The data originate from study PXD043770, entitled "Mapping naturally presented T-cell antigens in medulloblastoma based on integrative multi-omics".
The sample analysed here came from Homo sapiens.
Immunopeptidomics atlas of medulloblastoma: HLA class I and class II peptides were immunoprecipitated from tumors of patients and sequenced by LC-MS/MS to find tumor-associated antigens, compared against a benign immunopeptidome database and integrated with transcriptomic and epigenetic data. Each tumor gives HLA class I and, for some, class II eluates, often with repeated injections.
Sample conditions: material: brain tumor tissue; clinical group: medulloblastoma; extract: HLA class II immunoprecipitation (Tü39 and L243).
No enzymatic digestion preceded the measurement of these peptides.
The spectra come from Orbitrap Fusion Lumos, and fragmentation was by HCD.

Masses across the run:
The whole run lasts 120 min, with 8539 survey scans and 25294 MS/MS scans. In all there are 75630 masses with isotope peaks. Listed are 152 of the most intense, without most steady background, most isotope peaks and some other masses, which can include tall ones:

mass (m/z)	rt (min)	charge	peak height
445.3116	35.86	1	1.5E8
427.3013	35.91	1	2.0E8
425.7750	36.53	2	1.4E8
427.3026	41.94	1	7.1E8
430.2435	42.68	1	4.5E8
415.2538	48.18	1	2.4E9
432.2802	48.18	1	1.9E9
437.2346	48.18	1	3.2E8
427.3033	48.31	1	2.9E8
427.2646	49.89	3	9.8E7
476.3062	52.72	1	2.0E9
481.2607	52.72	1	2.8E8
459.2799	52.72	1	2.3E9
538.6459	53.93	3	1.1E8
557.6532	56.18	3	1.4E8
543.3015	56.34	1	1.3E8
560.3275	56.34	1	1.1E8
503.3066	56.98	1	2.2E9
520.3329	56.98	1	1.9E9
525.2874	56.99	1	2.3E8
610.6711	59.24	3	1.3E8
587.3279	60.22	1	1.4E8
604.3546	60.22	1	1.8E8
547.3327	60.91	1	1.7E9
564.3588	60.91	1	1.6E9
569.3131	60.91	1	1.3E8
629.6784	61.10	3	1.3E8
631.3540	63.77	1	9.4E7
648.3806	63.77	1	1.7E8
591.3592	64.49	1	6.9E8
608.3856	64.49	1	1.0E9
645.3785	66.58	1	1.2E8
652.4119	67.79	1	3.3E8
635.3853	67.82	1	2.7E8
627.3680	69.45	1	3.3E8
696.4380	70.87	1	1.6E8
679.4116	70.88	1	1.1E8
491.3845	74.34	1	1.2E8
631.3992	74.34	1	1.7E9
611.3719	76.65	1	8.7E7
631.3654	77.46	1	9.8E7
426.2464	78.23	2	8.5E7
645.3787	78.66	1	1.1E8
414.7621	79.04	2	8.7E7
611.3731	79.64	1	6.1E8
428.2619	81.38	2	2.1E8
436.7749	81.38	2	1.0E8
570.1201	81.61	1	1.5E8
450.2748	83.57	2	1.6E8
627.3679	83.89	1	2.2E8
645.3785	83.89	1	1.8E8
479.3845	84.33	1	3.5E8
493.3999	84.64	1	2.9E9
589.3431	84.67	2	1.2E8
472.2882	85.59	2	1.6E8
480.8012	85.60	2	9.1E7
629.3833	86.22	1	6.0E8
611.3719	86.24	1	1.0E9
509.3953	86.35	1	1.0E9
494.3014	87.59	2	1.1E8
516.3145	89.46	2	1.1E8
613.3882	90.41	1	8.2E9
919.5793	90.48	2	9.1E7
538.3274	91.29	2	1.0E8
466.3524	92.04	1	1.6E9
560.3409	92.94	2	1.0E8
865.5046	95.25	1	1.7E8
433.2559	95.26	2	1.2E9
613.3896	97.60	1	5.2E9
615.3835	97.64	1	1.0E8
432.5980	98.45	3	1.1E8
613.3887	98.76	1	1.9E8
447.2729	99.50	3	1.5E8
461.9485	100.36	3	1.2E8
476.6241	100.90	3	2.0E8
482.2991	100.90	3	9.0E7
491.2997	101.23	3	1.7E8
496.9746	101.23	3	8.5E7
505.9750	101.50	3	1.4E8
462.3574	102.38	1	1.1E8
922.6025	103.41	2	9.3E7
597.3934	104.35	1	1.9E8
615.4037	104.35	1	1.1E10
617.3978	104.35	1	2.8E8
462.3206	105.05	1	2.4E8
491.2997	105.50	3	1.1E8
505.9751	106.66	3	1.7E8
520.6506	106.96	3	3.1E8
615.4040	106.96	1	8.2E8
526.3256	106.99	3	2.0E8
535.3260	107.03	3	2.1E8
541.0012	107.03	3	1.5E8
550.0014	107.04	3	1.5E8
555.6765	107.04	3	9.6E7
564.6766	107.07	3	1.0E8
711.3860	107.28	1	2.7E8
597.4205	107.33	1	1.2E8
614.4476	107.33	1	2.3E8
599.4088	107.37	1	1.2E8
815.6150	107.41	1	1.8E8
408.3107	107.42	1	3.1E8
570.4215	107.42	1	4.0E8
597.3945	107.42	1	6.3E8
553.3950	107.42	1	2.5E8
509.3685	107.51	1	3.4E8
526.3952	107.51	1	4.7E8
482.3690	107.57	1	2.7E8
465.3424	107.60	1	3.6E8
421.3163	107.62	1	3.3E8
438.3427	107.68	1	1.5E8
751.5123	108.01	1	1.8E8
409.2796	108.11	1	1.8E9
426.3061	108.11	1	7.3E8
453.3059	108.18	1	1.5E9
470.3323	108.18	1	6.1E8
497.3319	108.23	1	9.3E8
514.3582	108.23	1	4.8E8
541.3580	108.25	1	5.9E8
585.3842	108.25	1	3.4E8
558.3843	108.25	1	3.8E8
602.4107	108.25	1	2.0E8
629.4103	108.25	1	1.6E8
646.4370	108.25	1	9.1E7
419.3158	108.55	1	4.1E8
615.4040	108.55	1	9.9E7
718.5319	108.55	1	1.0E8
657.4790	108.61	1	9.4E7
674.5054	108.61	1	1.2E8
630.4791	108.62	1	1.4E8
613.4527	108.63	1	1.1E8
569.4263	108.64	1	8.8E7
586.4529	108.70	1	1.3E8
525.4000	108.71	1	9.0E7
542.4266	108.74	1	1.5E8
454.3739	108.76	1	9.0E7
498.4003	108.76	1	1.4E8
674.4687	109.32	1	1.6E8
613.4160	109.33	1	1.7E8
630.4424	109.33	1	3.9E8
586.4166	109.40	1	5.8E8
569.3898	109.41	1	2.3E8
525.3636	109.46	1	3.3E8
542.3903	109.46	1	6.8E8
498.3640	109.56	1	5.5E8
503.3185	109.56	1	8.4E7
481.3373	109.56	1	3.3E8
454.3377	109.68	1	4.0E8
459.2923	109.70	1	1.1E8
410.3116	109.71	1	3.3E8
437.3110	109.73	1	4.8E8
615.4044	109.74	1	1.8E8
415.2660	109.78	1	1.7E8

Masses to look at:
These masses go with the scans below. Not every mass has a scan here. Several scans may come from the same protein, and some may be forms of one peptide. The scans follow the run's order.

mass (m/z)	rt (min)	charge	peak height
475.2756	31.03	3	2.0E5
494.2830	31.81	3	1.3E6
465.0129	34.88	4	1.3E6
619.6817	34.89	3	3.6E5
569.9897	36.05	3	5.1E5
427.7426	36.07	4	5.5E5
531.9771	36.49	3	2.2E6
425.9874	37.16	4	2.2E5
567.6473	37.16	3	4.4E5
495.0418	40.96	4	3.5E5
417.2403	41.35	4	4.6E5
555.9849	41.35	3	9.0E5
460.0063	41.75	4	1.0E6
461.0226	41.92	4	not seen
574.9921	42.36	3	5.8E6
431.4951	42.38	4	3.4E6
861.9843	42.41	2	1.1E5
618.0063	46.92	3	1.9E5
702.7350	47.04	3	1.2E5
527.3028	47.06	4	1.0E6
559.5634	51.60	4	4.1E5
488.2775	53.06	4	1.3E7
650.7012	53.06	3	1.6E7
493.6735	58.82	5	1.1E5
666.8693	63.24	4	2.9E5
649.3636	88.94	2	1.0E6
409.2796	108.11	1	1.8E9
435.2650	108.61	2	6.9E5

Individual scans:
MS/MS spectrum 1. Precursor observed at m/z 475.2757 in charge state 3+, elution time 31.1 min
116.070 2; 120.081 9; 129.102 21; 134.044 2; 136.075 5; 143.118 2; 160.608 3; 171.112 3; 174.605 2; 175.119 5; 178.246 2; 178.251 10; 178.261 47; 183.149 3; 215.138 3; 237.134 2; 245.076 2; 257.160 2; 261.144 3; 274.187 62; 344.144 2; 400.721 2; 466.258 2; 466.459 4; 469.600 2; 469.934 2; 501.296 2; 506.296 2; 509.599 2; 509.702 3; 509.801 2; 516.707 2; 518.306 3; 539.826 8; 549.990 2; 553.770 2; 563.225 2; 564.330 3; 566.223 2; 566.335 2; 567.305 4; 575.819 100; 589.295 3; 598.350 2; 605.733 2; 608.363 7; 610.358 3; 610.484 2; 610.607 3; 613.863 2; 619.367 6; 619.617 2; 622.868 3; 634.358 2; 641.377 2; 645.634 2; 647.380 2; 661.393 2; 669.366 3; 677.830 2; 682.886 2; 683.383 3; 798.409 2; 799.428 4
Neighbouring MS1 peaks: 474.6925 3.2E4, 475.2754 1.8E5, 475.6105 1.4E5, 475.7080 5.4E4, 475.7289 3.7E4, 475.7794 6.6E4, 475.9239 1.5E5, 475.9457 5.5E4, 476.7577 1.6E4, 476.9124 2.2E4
Peak assignments: 175.119 [y1], 245.076 [internal-ED], 257.160 [y2-NH3], 274.187 [y2], 344.144 [internal-EDV], 469.600 [p-NH3^3+], 469.934 [p-NH3^3+ 13C], 518.306 [b9^2+], 567.305 [b10-NH3^2+], 575.819 [b10^2+], 589.295 [y5], 608.363 [b5-NH3], 634.358 [y11^2+], 799.428 [y7]
Match: RQRLAPLAEDVR
Reliability: very high, 99%
Protein: Apolipoprotein A-IV (APOA4, P06727)

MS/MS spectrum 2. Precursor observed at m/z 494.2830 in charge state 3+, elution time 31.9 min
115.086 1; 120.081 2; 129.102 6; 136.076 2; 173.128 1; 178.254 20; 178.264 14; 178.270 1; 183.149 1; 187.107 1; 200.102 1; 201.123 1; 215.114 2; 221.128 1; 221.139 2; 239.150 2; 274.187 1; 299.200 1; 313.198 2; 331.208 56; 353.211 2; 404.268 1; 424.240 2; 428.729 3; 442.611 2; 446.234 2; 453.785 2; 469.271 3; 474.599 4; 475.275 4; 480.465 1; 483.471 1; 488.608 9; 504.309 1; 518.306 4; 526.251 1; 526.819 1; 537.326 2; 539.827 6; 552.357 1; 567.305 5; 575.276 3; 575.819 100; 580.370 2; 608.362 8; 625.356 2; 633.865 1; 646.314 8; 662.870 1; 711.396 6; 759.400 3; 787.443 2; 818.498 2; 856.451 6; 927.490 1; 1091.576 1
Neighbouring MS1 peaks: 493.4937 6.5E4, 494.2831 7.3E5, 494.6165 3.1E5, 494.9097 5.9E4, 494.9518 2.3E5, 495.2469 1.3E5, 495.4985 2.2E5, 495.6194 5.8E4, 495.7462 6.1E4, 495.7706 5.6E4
Against scan 1, the neutral mass is about 57.02 Da heavier. Shared peaks include that scan's b9^2+ and b10^2+. Moved by the same mass, divided by the ion's charge: that scan's y2 to 331.208 (y3 here), y5 to 646.314 (y6 here), y7 to 856.451 (y8 here), y11^2+ to 662.870 (y12^2+ here).
Peak assignments: 215.114 [y2-NH3], 221.139 [b3^2+], 313.198 [b5^2+], 331.208 [y3], 353.211 [b6-NH3^2+], 424.240 [b3-NH3], 428.729 [y8^2+], 446.234 [y4], 453.785 [b8^2+], 488.608 [p-NH3^3+], 518.306 [b9^2+], 526.251 [internal-PLAED], 537.326 [b4-NH3], 567.305 [b10-NH3^2+], 575.276 [y5], 575.819 [b10^2+], 608.362 [b5-NH3], 625.356 [b11^2+], 646.314 [y6], 662.870 [y12^2+], 759.400 [y7], 818.498 [b7-NH3], 856.451 [y8], 927.490 [y9]
Match: RQRLAPLAEDVRG
Reliability: very high, 99%
Protein: Apolipoprotein A-IV (APOA4, P06727)

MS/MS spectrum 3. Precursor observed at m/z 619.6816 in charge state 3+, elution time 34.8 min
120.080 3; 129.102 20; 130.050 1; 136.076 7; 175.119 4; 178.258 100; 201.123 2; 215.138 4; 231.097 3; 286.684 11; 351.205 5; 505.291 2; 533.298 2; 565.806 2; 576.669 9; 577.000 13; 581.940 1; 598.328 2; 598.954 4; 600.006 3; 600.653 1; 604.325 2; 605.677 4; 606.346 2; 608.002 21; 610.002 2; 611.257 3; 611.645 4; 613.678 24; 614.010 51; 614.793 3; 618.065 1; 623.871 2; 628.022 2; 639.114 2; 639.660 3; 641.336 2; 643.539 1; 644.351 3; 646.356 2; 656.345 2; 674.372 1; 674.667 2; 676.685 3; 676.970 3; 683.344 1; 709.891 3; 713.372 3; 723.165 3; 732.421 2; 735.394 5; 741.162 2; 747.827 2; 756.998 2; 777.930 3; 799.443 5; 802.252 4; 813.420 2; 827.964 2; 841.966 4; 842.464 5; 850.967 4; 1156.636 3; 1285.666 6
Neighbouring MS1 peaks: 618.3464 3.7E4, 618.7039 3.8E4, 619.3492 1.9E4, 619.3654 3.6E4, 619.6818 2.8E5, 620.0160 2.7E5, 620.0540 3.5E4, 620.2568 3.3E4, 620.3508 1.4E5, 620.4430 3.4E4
Peak assignments: 175.119 [y1], 215.138 [a2], 286.684 [y4^2+], 351.205 [y5^2+], 505.291 [b10-H2O^2+], 576.669 [y15^3+], 577.000 [y15^3+ 13C], 613.678 [p-H2O^3+], 614.010 [p-NH3^3+], 735.394 [y13-NH3^2+], 777.930 [b14^2+], 799.443 [y14-NH3^2+], 813.420 [y6-NH3], 841.966 [b15^2+], 842.464 [b15^2+ 13C], 1156.636 [b11], 1285.666 [b12]
Match: ELKARISASAEELRQR
Reliability: high, 90%
Protein: Apolipoprotein A-IV (APOA4, P06727)

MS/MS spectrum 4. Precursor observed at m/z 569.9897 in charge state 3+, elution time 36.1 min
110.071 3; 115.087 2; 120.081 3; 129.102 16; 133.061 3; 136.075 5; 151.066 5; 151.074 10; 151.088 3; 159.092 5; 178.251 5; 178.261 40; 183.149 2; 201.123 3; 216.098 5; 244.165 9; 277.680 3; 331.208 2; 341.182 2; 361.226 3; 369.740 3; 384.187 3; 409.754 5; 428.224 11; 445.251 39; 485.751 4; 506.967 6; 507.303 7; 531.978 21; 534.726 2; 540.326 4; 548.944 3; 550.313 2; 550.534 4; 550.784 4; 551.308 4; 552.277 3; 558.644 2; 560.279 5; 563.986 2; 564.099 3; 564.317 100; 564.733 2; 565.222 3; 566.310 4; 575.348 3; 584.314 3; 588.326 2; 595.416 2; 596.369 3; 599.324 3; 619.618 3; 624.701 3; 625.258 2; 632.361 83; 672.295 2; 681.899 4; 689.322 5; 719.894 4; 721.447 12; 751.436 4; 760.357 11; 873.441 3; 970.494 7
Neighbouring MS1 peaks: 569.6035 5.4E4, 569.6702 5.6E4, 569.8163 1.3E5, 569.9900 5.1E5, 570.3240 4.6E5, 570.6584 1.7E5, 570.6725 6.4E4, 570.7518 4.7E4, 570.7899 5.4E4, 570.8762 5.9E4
Peak assignments: 133.061 [y1], 277.680 [b4^2+], 361.226 [b6-NH3^2+], 369.740 [b6^2+], 409.754 [b7-NH3^2+], 428.224 [y4-NH3], 445.251 [y4], 485.751 [y9^2+], 560.279 [y5], 563.986 [p-H2O^3+], 564.317 [p-NH3^3+], 632.361 [b11^2+], 672.295 [y6-NH3], 681.899 [b12^2+], 689.322 [y6], 719.894 [y13^2+], 721.447 [b6-NH3], 751.436 [b13-NH3^2+], 760.357 [y7], 873.441 [y8], 970.494 [y9]
Match: LRQRLAPLAEDVRGN
Reliability: very high, 99%
Protein: Apolipoprotein A-IV (APOA4, P06727)

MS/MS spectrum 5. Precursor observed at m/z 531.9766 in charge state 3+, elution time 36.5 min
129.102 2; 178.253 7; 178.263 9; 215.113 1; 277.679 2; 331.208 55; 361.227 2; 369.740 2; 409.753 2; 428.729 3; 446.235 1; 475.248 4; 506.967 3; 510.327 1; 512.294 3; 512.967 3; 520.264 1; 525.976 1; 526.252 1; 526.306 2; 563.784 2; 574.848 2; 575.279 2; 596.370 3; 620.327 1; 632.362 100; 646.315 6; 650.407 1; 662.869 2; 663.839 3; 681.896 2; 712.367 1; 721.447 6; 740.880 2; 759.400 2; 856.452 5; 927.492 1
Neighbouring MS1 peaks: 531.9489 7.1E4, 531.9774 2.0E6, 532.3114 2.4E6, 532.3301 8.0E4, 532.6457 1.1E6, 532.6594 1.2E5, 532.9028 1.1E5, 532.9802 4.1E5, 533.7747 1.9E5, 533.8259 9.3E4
Compared with scan 2, this peptide measures about 113.08 Da heavier. Shared peaks include that scan's y4, y5, y6, y7, y8, y8^2+, y9 and y12^2+. Shifted by that mass, divided by the ion's charge: that scan's b3^2+ to 277.679 (b4^2+ here), b5^2+ to 369.740 (b6^2+ here), b8^2+ to 510.327 (b9^2+ here), b9^2+ to 574.848 (b10^2+ here), b10^2+ to 632.362 (b11^2+ here).
Peak assignments: 215.113 [y2-NH3], 277.679 [b4^2+], 331.208 [y3], 361.227 [b6-NH3^2+], 369.740 [b6^2+], 409.753 [b7-NH3^2+], 428.729 [y8^2+], 446.235 [y4], 510.327 [b9^2+], 525.976 [p-H2O^3+], 526.252 [internal-PLAED], 526.306 [p-NH3^3+], 574.848 [b10^2+], 575.279 [y5], 632.362 [b11^2+], 646.315 [y6], 650.407 [b5-NH3], 662.869 [y12^2+], 681.896 [b12^2+], 721.447 [b6-NH3], 759.400 [y7], 856.452 [y8], 927.492 [y9]
Match: LRQRLAPLAEDVRG
Reliability: very high, 99%
Protein: Apolipoprotein A-IV (APOA4, P06727)

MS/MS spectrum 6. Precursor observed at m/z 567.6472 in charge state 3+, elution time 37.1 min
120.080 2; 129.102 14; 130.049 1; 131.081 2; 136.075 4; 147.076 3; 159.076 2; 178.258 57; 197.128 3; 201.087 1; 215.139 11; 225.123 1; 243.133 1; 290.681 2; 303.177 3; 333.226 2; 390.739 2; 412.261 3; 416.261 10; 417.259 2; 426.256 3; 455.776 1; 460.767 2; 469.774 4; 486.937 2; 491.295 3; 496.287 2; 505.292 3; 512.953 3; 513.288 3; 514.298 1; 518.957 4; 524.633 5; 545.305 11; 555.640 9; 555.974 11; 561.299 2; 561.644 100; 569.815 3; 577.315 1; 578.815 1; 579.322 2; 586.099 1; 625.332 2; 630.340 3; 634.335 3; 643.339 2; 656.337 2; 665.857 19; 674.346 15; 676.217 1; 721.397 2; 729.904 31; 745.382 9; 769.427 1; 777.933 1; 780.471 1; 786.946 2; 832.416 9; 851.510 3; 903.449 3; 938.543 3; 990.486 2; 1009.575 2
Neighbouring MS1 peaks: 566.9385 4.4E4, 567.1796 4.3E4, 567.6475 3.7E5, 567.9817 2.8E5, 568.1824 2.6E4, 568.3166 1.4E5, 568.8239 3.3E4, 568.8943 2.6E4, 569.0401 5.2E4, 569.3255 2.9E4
Peak assignments: 130.049 [y1-NH3], 131.081 [internal-SA-CO], 147.076 [y1], 159.076 [internal-SA], 201.087 [internal-AE], 215.139 [a2], 225.123 [b2-H2O], 243.133 [b2], 290.681 [b5-H2O^2+], 303.177 [y2], 390.739 [b7-H2O^2+], 416.261 [y3], 426.256 [b8-H2O^2+], 469.774 [b9-H2O^2+], 486.937 [y13^3+], 505.292 [b10-H2O^2+], 514.298 [b10^2+], 524.633 [y14^3+], 545.305 [y4], 561.644 [p-H2O^3+], 569.815 [b11-H2O^2+], 578.815 [b11^2+], 579.322 [b11^2+ 13C], 630.340 [y11^2+], 634.335 [b12-H2O^2+], 643.339 [b12^2+], 656.337 [y5-H2O], 665.857 [y12^2+], 674.346 [y5], 721.397 [y13-NH3^2+], 729.904 [y13^2+], 745.382 [y6], 769.427 [b14-NH3^2+], 777.933 [b14^2+], 780.471 [b7-H2O], 832.416 [y7], 851.510 [b8-H2O], 903.449 [y8], 938.543 [b9-H2O], 990.486 [y9], 1009.575 [b10-H2O]
Match: ELKARISASAEELRQ
Reliability: very high, 99%
Protein: Apolipoprotein A-IV (APOA4, P06727)

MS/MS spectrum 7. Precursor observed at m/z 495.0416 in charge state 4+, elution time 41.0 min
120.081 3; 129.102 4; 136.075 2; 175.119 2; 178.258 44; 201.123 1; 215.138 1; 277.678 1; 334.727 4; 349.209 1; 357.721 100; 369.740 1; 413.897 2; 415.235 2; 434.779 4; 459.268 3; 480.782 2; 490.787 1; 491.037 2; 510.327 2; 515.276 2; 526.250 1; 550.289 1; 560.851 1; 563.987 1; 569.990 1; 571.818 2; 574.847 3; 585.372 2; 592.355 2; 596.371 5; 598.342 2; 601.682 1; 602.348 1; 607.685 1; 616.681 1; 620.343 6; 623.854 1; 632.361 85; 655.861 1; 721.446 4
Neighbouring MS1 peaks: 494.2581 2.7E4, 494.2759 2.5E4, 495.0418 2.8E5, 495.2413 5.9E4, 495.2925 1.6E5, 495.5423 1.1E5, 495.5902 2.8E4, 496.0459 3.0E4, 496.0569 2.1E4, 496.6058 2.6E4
Relative to scan 4, the neutral mass is about 269.19 Da heavier. The peaks in common include that scan's b4^2+, b6^2+ and b11^2+. Shifted by that mass, divided by the ion's charge: scan 4's y9^2+ to 620.343 (y11^2+ here).
Peak assignments: 175.119 [y1], 277.678 [b4^2+], 349.209 [y6-NH3^2+], 357.721 [y6^2+], 369.740 [b6^2+], 413.897 [y11^3+], 415.235 [y7^2+], 459.268 [y4], 490.787 [p-NH3^4+], 491.037 [p-NH3^4+ 13C], 510.327 [b9^2+], 515.276 [y9^2+], 526.250 [internal-PLAED], 563.987 [b15^3+], 569.990 [y15^3+], 571.818 [y10^2+], 574.847 [b10^2+], 598.342 [y5-NH3], 601.682 [b16^3+], 620.343 [y11^2+], 632.361 [b11^2+], 655.861 [y12^2+], 721.446 [b6-NH3]
Match: LRQRLAPLAEDVRGNLR
Reliability: very high, 99%
Protein: Apolipoprotein A-IV (APOA4, P06727)

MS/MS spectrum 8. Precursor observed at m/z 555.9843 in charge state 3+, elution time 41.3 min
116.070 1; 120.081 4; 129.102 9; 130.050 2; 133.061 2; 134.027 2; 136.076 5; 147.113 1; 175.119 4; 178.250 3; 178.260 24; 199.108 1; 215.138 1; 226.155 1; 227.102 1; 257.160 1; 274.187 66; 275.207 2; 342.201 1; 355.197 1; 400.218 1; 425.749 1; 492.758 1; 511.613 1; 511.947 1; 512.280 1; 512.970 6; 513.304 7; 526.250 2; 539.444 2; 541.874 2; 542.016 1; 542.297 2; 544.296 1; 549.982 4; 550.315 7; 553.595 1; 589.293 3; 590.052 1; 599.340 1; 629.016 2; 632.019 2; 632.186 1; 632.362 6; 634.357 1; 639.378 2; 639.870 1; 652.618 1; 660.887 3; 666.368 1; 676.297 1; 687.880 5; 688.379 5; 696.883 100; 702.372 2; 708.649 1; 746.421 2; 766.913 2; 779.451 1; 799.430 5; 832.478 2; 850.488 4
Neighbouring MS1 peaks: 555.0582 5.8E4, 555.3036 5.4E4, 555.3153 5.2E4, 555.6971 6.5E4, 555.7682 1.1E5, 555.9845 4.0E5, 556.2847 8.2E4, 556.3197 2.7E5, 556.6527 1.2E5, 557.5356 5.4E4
Relative to scan 1, the neutral mass is about 242.13 Da heavier. The peaks in common include that scan's y1, y2, y5, y7 and y11^2+. Moved by the same mass, divided by the ion's charge: that scan's b10^2+ to 696.883 (b12^2+ here).
Peak assignments: 175.119 [y1], 215.138 [a2], 257.160 [y2-NH3], 274.187 [y2], 342.201 [b5^2+], 400.218 [y7^2+], 425.749 [b7-NH3^2+], 512.970 [y13^3+], 513.304 [y13^3+ 13C], 526.250 [internal-PLAED], 549.982 [p-H2O^3+], 550.315 [p-H2O^3+ 13C], 589.293 [y5], 634.357 [y11^2+], 666.368 [b5-NH3], 687.880 [b12-H2O^2+], 688.379 [b12-H2O^2+ 13C], 696.883 [b12^2+], 702.372 [y6], 746.421 [b13^2+], 779.451 [b6-NH3], 799.430 [y7], 850.488 [b7-NH3]
Match: ELRQRLAPLAEDVR
Reliability: very high, 99%
Protein: Apolipoprotein A-IV (APOA4, P06727)

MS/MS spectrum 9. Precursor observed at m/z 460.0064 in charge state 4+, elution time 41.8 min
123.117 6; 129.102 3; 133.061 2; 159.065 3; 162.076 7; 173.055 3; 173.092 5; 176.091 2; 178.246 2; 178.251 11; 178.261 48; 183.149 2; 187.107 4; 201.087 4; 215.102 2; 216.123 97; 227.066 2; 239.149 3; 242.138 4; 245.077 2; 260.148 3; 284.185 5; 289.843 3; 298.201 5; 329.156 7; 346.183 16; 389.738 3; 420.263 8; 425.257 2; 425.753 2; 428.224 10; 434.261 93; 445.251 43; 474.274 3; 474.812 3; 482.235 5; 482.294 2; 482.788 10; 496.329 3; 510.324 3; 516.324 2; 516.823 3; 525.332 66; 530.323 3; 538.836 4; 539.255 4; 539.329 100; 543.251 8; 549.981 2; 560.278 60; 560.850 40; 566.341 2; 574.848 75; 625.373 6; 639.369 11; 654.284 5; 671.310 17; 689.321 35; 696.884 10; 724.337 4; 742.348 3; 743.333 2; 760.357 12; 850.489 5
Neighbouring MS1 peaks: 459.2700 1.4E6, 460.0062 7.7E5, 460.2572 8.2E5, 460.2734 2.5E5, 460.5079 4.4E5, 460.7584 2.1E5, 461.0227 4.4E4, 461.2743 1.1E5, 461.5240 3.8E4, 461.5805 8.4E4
Compared with scan 4, this peptide measures about 129.05 Da heavier. Recurring here: scan 4's y1, y4, y5, y6 and y7. Shifted by that mass, divided by the ion's charge: that scan's b6^2+ to 434.261 (b7^2+ here), b11^2+ to 696.884 (b12^2+ here).
Peak assignments: 133.061 [y1], 173.055 [y2-NH3], 173.092 [internal-AE-CO], 187.107 [internal-DV-CO], 201.087 [internal-AE], 215.102 [internal-DV], 227.066 [internal-ED-H2O], 245.077 [internal-ED], 289.843 [b7^3+], 329.156 [y3-NH3], 346.183 [y3], 389.738 [b6-H2O^2+], 425.257 [b7-H2O^2+], 428.224 [y4-NH3], 434.261 [b7^2+], 445.251 [y4], 474.274 [b8-NH3^2+], 482.788 [b8^2+], 530.323 [b9-H2O^2+], 539.329 [b9^2+], 543.251 [y5-NH3], 549.981 [b14^3+], 560.278 [y5], 574.848 [b10^2+], 639.369 [b11^2+], 671.310 [y6-H2O], 689.321 [y6], 696.884 [b12^2+], 742.348 [y7-H2O], 743.333 [y7-NH3], 760.357 [y7], 850.489 [b7-NH3]
Match: ELRQRLAPLAEDVRGN
Reliability: very high, 99%
Protein: Apolipoprotein A-IV (APOA4, P06727)

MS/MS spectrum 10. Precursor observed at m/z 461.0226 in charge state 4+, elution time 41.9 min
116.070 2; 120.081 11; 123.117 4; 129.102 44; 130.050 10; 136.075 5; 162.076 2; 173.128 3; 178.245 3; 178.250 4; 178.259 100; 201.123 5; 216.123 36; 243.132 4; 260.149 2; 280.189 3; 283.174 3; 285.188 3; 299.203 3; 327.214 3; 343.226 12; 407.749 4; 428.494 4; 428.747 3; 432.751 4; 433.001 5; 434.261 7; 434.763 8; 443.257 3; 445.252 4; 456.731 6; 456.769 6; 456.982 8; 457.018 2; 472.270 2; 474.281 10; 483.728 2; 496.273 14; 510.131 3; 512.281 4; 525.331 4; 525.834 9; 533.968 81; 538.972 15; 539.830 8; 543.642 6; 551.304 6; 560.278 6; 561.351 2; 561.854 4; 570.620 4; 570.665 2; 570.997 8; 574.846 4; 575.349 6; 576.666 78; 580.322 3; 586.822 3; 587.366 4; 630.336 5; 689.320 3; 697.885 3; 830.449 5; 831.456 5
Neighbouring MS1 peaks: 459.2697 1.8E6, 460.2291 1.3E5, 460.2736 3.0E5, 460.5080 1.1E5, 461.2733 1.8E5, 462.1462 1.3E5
Peak assignments: 343.226 [y5^2+], 407.749 [y6^2+], 432.751 [y15^4+], 433.001 [y15^4+ 13C], 456.769 [p-NH3^4+], 457.018 [p-NH3^4+ 13C], 472.270 [y7^2+], 533.968 [y14^3+], 551.304 [y9^2+], 570.665 [b15^3+], 576.666 [y15^3+], 586.822 [y10^2+], 630.336 [y11^2+]
Match: LKARISASAEELRQRL
Reliability: high, 95%
Protein: Apolipoprotein A-IV (APOA4, P06727)

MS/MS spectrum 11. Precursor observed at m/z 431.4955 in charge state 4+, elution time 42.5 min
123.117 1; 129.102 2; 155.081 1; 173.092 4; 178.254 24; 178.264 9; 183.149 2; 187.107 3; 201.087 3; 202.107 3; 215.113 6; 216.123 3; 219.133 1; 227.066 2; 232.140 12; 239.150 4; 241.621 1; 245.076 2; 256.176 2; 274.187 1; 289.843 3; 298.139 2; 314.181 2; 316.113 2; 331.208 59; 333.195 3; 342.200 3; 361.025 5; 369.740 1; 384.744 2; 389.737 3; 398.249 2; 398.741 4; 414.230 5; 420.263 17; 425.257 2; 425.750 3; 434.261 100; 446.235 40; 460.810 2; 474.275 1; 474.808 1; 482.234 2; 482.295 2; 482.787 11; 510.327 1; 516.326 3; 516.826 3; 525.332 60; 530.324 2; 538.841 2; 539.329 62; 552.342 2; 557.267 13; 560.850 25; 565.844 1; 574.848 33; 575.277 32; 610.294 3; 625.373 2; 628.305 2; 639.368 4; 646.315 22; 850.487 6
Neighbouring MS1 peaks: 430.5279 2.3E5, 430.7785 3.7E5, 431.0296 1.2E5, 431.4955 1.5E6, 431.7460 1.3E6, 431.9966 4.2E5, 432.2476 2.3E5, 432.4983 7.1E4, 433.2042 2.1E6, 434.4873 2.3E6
Compared with scan 8, this peptide measures about 57.02 Da heavier. The peaks in common include that scan's b5^2+. Shifted by that mass: scan 8's y1 to 232.140 (y2 here), y2 to 331.208 (y3 here), y5 to 646.315 (y6 here).
Peak assignments: 173.092 [internal-AE-CO], 201.087 [internal-AE], 215.113 [y2-NH3], 227.066 [internal-ED-H2O], 232.140 [y2], 245.076 [internal-ED], 256.176 [internal-VR], 289.843 [b7^3+], 314.181 [y3-NH3], 316.113 [internal-AED], 331.208 [y3], 333.195 [b5-H2O^2+], 342.200 [b5^2+], 389.737 [b6-H2O^2+], 398.249 [internal-LRQ], 398.741 [b6^2+], 425.257 [b7-H2O^2+], 425.750 [b7-NH3^2+], 434.261 [b7^2+], 446.235 [y4], 474.275 [b8-NH3^2+], 482.787 [b8^2+], 530.324 [b9-H2O^2+], 539.329 [b9^2+], 557.267 [y5-H2O], 565.844 [b10-H2O^2+], 574.848 [b10^2+], 575.277 [y5], 628.305 [y6-H2O], 639.368 [b11^2+], 646.315 [y6], 850.487 [b7-NH3]
Match: ELRQRLAPLAEDVRG
Reliability: very high, 99%
Protein: Apolipoprotein A-IV (APOA4, P06727)

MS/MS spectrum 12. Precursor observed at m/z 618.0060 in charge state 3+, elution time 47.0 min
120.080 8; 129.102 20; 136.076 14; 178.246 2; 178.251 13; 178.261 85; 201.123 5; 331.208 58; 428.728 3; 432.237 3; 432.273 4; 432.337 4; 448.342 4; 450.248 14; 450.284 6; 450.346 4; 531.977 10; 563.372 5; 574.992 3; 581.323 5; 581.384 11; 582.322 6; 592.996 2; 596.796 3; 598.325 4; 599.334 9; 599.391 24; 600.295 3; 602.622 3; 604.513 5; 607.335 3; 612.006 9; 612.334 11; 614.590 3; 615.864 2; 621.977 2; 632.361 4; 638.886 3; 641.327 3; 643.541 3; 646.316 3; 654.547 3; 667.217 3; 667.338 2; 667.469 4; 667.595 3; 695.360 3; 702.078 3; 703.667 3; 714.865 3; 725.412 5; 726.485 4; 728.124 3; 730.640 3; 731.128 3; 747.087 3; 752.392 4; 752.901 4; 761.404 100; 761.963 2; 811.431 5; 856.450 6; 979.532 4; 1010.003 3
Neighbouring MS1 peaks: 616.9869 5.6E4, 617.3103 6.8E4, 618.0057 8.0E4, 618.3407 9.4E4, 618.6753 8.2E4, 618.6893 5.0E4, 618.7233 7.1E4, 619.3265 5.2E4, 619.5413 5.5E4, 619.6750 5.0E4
Relative to scan 5, this peptide measures about 258.09 Da heavier. The peaks in common include scan 5's y3, y6, y8 and y8^2+. Moved by the same mass, divided by the ion's charge: scan 5's b11^2+ to 761.404 (b13^2+ here).
Peak assignments: 331.208 [y3], 428.728 [y8^2+], 531.977 [y14^3+], 574.992 [y15^3+], 612.006 [p-H2O^3+], 612.334 [p-NH3^3+], 646.316 [y6], 752.392 [b13-H2O^2+], 761.404 [b13^2+], 856.450 [y8], 979.532 [b8-NH3]
Match: EELRQRLAPLAEDVRG
Reliability: low, 60%
Protein: Apolipoprotein A-IV (APOA4, P06727), if the peptide is right

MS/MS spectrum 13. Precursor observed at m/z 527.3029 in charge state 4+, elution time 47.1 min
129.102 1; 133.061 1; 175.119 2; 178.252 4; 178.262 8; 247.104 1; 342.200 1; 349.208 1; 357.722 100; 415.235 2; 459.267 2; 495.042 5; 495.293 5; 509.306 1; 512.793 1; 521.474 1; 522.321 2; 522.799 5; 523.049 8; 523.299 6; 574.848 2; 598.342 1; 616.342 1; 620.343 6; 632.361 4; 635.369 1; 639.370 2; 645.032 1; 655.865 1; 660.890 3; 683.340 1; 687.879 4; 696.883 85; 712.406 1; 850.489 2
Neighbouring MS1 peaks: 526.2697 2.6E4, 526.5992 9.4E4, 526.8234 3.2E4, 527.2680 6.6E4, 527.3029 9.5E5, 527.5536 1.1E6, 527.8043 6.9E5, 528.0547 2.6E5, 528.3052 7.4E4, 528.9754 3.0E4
Against scan 7, this peptide measures about 129.05 Da heavier. Recurring here: that scan's y1, y4, y6^2+, y7^2+, y11^2+ and y12^2+. Shifted by that mass, divided by the ion's charge: that scan's b4^2+ to 342.200 (b5^2+ here), b9^2+ to 574.848 (b10^2+ here), b10^2+ to 639.370 (b11^2+ here), b11^2+ to 696.883 (b12^2+ here).
Peak assignments: 175.119 [y1], 342.200 [b5^2+], 349.208 [y6-NH3^2+], 357.722 [y6^2+], 415.235 [y7^2+], 459.267 [y4], 495.042 [y17^4+], 495.293 [y17^4+ 13C], 522.799 [p-H2O^4+], 523.049 [p-NH3^4+], 523.299 [p-NH3^4+ 13C], 574.848 [b10^2+], 598.342 [y5-NH3], 620.343 [y11^2+], 639.370 [b11^2+], 655.865 [y12^2+], 687.879 [b12-H2O^2+], 696.883 [b12^2+], 712.406 [y13^2+], 850.489 [b7-NH3]
Match: ELRQRLAPLAEDVRGNLR
Reliability: high, 90%
Protein: Apolipoprotein A-IV (APOA4, P06727)

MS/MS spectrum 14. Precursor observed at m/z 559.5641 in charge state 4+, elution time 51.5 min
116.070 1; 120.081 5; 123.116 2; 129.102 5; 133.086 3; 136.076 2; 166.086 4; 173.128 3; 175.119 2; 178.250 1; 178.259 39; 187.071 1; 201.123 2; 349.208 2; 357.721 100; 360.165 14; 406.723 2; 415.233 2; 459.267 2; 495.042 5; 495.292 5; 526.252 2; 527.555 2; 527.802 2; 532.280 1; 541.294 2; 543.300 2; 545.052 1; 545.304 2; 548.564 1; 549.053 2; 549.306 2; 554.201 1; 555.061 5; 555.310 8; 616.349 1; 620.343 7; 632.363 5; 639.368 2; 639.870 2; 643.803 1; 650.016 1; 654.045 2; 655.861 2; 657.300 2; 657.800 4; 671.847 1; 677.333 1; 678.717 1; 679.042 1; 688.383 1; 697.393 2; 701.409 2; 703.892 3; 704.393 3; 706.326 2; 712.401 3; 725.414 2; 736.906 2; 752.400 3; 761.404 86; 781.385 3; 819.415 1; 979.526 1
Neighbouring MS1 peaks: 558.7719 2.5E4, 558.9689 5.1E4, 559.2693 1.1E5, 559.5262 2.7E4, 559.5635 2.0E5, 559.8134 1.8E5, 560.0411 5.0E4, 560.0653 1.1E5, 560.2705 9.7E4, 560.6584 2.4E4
Against scan 13, this peptide measures about 129.04 Da heavier. Shared peaks include scan 13's y1, y4, y6^2+, y7^2+, y11^2+, y12^2+, y13^2+ and y17^4+. Moved by the same mass, divided by the ion's charge: that scan's b5^2+ to 406.723 (b6^2+ here), b10^2+ to 639.368 (b11^2+ here), b11^2+ to 703.892 (b12^2+ here), b12^2+ to 761.404 (b13^2+ here).
Peak assignments: 175.119 [y1], 349.208 [y6-NH3^2+], 357.721 [y6^2+], 406.723 [b6^2+], 415.233 [y7^2+], 459.267 [y4], 495.042 [y17^4+], 495.292 [y17^4+ 13C], 526.252 [internal-PLAED], 555.061 [p-H2O^4+], 555.310 [p-NH3^4+], 620.343 [y11^2+], 639.368 [b11^2+], 639.870 [b11^2+ 13C], 650.016 [b17^3+], 655.861 [y12^2+], 703.892 [b12^2+], 704.393 [b12^2+ 13C], 712.401 [y13^2+], 752.400 [b13-H2O^2+], 761.404 [b13^2+], 979.526 [b8-NH3]
Match: EELRQRLAPLAEDVRGNLR
Reliability: very high, 99%
Protein: Apolipoprotein A-IV (APOA4, P06727)

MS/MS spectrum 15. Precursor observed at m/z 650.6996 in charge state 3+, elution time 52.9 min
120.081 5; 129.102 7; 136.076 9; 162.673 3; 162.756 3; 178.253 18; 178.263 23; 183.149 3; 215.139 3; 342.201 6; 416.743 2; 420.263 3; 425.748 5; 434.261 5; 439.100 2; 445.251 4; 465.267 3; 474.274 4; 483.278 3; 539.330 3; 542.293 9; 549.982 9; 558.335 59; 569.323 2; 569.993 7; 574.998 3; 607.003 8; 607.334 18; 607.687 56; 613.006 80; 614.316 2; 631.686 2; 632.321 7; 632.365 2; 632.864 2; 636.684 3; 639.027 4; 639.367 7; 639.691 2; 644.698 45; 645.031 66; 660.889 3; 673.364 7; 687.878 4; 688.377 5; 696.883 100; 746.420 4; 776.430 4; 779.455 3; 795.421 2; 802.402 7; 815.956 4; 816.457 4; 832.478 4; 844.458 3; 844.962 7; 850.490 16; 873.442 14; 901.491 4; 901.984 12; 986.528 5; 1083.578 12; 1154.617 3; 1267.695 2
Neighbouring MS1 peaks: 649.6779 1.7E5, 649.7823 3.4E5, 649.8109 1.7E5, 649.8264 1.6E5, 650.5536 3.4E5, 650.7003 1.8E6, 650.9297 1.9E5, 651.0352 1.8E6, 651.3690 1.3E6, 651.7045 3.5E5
Compared with scan 9, the neutral mass is about 113.08 Da heavier. Recurring here: scan 9's b7^2+, b9^2+, b11^2+ and b12^2+. Shifted by that mass: scan 9's y4 to 558.335 (y5 here), y5 to 673.364 (y6 here), y6 to 802.402 (y7 here), y7 to 873.442 (y8 here).
Peak assignments: 215.139 [a2], 342.201 [b5^2+], 425.748 [b7-NH3^2+], 434.261 [b7^2+], 474.274 [b8-NH3^2+], 539.330 [b9^2+], 542.293 [y10^2+], 558.335 [y5], 569.993 [y15^3+], 607.687 [y16^3+], 639.367 [b11^2+], 644.698 [p-H2O^3+], 645.031 [p-NH3^3+], 673.364 [y6], 687.878 [b12-H2O^2+], 688.377 [b12-H2O^2+ 13C], 696.883 [b12^2+], 746.420 [b13^2+], 776.430 [y14^2+], 779.455 [b6-NH3], 802.402 [y7], 815.956 [b14-NH3^2+], 816.457 [b14-NH3^2+ 13C], 844.458 [b15-NH3^2+], 850.490 [b7-NH3], 873.442 [y8], 901.491 [b16-NH3^2+], 986.528 [y9], 1083.578 [y10], 1154.617 [y11], 1267.695 [y12]
Match: ELRQRLAPLAEDVRGNL
Reliability: very high, 99%
Protein: Apolipoprotein A-IV (APOA4, P06727)

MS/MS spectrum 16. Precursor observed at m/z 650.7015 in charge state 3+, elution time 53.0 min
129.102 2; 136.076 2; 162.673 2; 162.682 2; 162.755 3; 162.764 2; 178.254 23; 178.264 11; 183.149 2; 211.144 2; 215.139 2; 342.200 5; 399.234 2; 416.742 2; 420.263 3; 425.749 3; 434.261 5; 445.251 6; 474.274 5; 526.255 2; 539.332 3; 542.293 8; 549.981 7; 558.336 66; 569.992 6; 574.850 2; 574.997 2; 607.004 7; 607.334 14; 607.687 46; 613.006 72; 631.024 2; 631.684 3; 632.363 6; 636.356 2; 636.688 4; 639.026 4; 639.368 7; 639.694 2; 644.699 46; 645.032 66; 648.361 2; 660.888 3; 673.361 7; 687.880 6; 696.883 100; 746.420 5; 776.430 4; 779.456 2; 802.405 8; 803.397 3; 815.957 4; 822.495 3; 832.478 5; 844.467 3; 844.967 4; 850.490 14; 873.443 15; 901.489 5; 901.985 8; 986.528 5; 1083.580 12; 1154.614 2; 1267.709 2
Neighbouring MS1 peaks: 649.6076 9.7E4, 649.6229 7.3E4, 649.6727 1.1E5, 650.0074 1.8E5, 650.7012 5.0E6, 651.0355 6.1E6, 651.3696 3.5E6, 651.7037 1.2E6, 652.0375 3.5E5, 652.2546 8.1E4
The same precursor as scan 15 and at about the same time. The peaks in common include scan 15's y9, y10, y10^2+, y11, y12, y14^2+, y15^3+ and y16^3+.
Peak assignments: 183.149 [internal-PL-CO], 211.144 [internal-PL], 215.139 [a2], 342.200 [b5^2+], 399.234 [b3], 425.749 [b7-NH3^2+], 434.261 [b7^2+], 474.274 [b8-NH3^2+], 539.332 [b9^2+], 542.293 [y10^2+], 558.336 [y5], 569.992 [y15^3+], 574.850 [b10^2+], 607.687 [y16^3+], 639.368 [b11^2+], 644.699 [p-H2O^3+], 645.032 [p-NH3^3+], 673.361 [y6], 687.880 [b12-H2O^2+], 696.883 [b12^2+], 746.420 [b13^2+], 776.430 [y14^2+], 779.456 [b6-NH3], 802.405 [y7], 815.957 [b14-NH3^2+], 844.467 [b15-NH3^2+], 844.967 [b15-NH3^2+ 13C], 850.490 [b7-NH3], 873.443 [y8], 901.489 [b16-NH3^2+], 901.985 [b16-NH3^2+ 13C], 986.528 [y9], 1083.580 [y10], 1154.614 [y11], 1267.709 [y12]
Match: ELRQRLAPLAEDVRGNL
Reliability: very high, 99%
Protein: Apolipoprotein A-IV (APOA4, P06727)

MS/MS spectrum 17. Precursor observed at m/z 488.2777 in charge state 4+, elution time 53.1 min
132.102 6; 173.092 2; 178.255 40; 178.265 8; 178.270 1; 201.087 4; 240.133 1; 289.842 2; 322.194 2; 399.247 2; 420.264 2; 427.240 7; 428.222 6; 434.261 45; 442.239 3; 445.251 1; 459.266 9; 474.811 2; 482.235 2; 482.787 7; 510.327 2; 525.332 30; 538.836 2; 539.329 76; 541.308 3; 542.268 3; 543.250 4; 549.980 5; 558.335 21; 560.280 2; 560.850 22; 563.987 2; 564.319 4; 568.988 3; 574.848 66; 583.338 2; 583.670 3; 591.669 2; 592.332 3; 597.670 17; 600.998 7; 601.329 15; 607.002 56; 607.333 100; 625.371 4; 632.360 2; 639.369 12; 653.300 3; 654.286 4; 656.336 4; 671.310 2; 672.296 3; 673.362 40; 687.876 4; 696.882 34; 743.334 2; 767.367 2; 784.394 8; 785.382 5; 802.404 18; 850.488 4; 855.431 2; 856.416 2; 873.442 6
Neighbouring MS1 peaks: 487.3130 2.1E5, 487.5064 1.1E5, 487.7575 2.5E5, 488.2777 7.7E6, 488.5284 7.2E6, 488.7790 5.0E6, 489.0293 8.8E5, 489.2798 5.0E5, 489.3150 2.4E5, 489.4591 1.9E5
The same neutral mass as scan 16, in a different charge state and at about the same time. Shared peaks include that scan's b9^2+, b10^2+, b11^2+, b12^2+, y5, y6, y7 and y8.
Peak assignments: 132.102 [y1], 173.092 [internal-AE-CO], 201.087 [internal-AE], 289.842 [b7^3+], 322.194 [b8^3+], 427.240 [internal-VRGN], 428.222 [y8-H2O^2+], 434.261 [b7^2+], 442.239 [y4-NH3], 459.266 [y4], 482.787 [b8^2+], 539.329 [b9^2+], 541.308 [y5-NH3], 549.980 [b14^3+], 558.335 [y5], 568.988 [b15^3+], 574.848 [b10^2+], 607.002 [b16^3+], 607.333 [b16^3+ 13C], 639.369 [b11^2+], 656.336 [y6-NH3], 673.362 [y6], 687.876 [b12-H2O^2+], 696.882 [b12^2+], 784.394 [y7-H2O], 785.382 [y7-NH3], 802.404 [y7], 850.488 [b7-NH3], 855.431 [y8-H2O], 856.416 [y8-NH3], 873.442 [y8]
Match: ELRQRLAPLAEDVRGNL
Reliability: very high, 99%
Protein: Apolipoprotein A-IV (APOA4, P06727)

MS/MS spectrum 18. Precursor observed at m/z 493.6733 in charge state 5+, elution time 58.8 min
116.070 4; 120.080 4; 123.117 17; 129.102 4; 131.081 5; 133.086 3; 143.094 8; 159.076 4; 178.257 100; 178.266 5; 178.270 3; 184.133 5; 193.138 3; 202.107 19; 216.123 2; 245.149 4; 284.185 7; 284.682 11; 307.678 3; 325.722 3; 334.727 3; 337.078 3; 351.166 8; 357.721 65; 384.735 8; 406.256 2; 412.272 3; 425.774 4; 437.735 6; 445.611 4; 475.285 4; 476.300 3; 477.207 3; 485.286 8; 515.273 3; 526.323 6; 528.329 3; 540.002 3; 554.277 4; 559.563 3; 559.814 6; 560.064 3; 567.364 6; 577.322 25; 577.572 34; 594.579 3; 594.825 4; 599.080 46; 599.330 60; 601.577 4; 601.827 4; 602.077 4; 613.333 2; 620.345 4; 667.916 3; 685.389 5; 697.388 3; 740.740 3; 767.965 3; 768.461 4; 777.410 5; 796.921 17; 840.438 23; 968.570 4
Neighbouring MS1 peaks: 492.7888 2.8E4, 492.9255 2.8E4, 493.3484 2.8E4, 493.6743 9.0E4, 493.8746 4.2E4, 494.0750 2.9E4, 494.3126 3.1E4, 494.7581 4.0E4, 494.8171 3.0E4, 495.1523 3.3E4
Relative to scan 7, the neutral mass is about 487.19 Da heavier. The peaks in common include that scan's y6^2+, y9^2+ and y11^2+. Moved by the same mass, divided by the ion's charge: scan 7's b6^2+ to 613.333 (b11^2+ here).
Peak assignments: 131.081 [a2], 159.076 [b2], 357.721 [y6^2+], 515.273 [y9^2+], 613.333 [b11^2+], 620.345 [y11^2+]
Match: ASAEELRQRLAPLAEDVRGNLR
Reliability: low, 60%
Protein: Apolipoprotein A-IV (APOA4, P06727), if the peptide is right

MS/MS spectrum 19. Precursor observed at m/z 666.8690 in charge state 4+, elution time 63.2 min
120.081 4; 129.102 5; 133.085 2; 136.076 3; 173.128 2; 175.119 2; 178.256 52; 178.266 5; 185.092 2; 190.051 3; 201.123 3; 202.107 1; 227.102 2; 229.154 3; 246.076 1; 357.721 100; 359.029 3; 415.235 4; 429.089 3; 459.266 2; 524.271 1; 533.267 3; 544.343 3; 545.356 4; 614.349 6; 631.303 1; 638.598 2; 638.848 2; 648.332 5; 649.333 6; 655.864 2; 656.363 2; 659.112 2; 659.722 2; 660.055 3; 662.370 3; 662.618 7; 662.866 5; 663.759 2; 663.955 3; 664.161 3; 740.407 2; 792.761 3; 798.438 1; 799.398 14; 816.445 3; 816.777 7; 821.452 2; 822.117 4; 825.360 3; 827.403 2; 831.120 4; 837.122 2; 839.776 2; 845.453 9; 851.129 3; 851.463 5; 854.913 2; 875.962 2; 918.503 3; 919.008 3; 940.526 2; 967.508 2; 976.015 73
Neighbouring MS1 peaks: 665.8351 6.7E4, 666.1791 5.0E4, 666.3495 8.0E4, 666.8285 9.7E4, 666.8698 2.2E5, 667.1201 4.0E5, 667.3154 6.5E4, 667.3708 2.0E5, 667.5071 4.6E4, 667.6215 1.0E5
Relative to scan 14, the neutral mass is about 429.22 Da heavier. Shared peaks include that scan's y1, y4, y6^2+, y7^2+ and y12^2+. Shifted by that mass, divided by the ion's charge: scan 14's b12^2+ to 918.503 (b17^2+ here), b13^2+ to 976.015 (b18^2+ here).
Peak assignments: 173.128 [a2], 175.119 [y1], 201.123 [b2], 357.721 [y6^2+], 415.235 [y7^2+], 459.266 [y4], 638.598 [y23^4+], 638.848 [y23^4+ 13C], 655.864 [y12^2+], 656.363 [y12^2+ 13C], 659.722 [y17^3+], 660.055 [y17^3+ 13C], 662.370 [p-H2O^4+], 662.618 [p-NH3^4+], 662.866 [p-NH3^4+ 13C], 798.438 [y21^3+], 822.117 [y22^3+], 851.129 [y23^3+], 851.463 [y23^3+ 13C], 918.503 [b17^2+], 919.008 [b17^2+ 13C], 967.508 [b18-NH3^2+], 976.015 [b18^2+]
Match: ISASAEELRQRLAPLAEDVRGNLR
Reliability: high, 90%
Protein: Apolipoprotein A-IV (APOA4, P06727)

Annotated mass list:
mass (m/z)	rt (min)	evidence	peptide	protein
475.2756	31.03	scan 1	RQRLAPLAEDVR	APOA4
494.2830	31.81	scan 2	RQRLAPLAEDVRG	APOA4
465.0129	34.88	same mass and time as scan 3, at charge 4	ELKARISASAEELRQR	APOA4
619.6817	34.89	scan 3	ELKARISASAEELRQR	APOA4
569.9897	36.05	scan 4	LRQRLAPLAEDVRGN	APOA4
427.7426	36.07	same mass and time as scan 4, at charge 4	LRQRLAPLAEDVRGN	APOA4
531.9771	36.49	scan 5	LRQRLAPLAEDVRG	APOA4
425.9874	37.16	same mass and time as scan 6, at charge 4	ELKARISASAEELRQ	APOA4
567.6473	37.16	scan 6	ELKARISASAEELRQ	APOA4
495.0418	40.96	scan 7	LRQRLAPLAEDVRGNLR	APOA4
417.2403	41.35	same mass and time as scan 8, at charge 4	ELRQRLAPLAEDVR	APOA4
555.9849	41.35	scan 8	ELRQRLAPLAEDVR	APOA4
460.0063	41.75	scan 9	ELRQRLAPLAEDVRGN	APOA4
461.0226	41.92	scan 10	LKARISASAEELRQRL	APOA4
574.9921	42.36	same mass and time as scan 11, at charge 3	ELRQRLAPLAEDVRG	APOA4
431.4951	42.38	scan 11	ELRQRLAPLAEDVRG	APOA4
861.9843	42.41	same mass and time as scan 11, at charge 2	ELRQRLAPLAEDVRG	APOA4
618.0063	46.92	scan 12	EELRQRLAPLAEDVRG (uncertain)	APOA4, if the peptide is right
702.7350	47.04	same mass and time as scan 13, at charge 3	ELRQRLAPLAEDVRGNLR	APOA4
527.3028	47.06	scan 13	ELRQRLAPLAEDVRGNLR	APOA4
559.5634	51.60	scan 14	EELRQRLAPLAEDVRGNLR	APOA4
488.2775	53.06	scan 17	ELRQRLAPLAEDVRGNL	APOA4
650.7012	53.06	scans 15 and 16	ELRQRLAPLAEDVRGNL	APOA4
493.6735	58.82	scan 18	ASAEELRQRLAPLAEDVRGNLR (uncertain)	APOA4, if the peptide is right
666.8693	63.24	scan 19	ISASAEELRQRLAPLAEDVRGNLR	APOA4
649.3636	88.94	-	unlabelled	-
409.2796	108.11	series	probably an ethoxylated polymer, in a series with steps of C2H4O	-
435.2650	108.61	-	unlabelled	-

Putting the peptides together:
- Scans 1, 2, 3, 4, 5, 6, 7, 8, 9, 10, 11, 13, 14, 15, 16, 17 and 19: 15 peptides of Apolipoprotein A-IV (APOA4, P06727). These scans cover residues 251-279 of its 396 residues. Scans 12 and 18 may belong here too.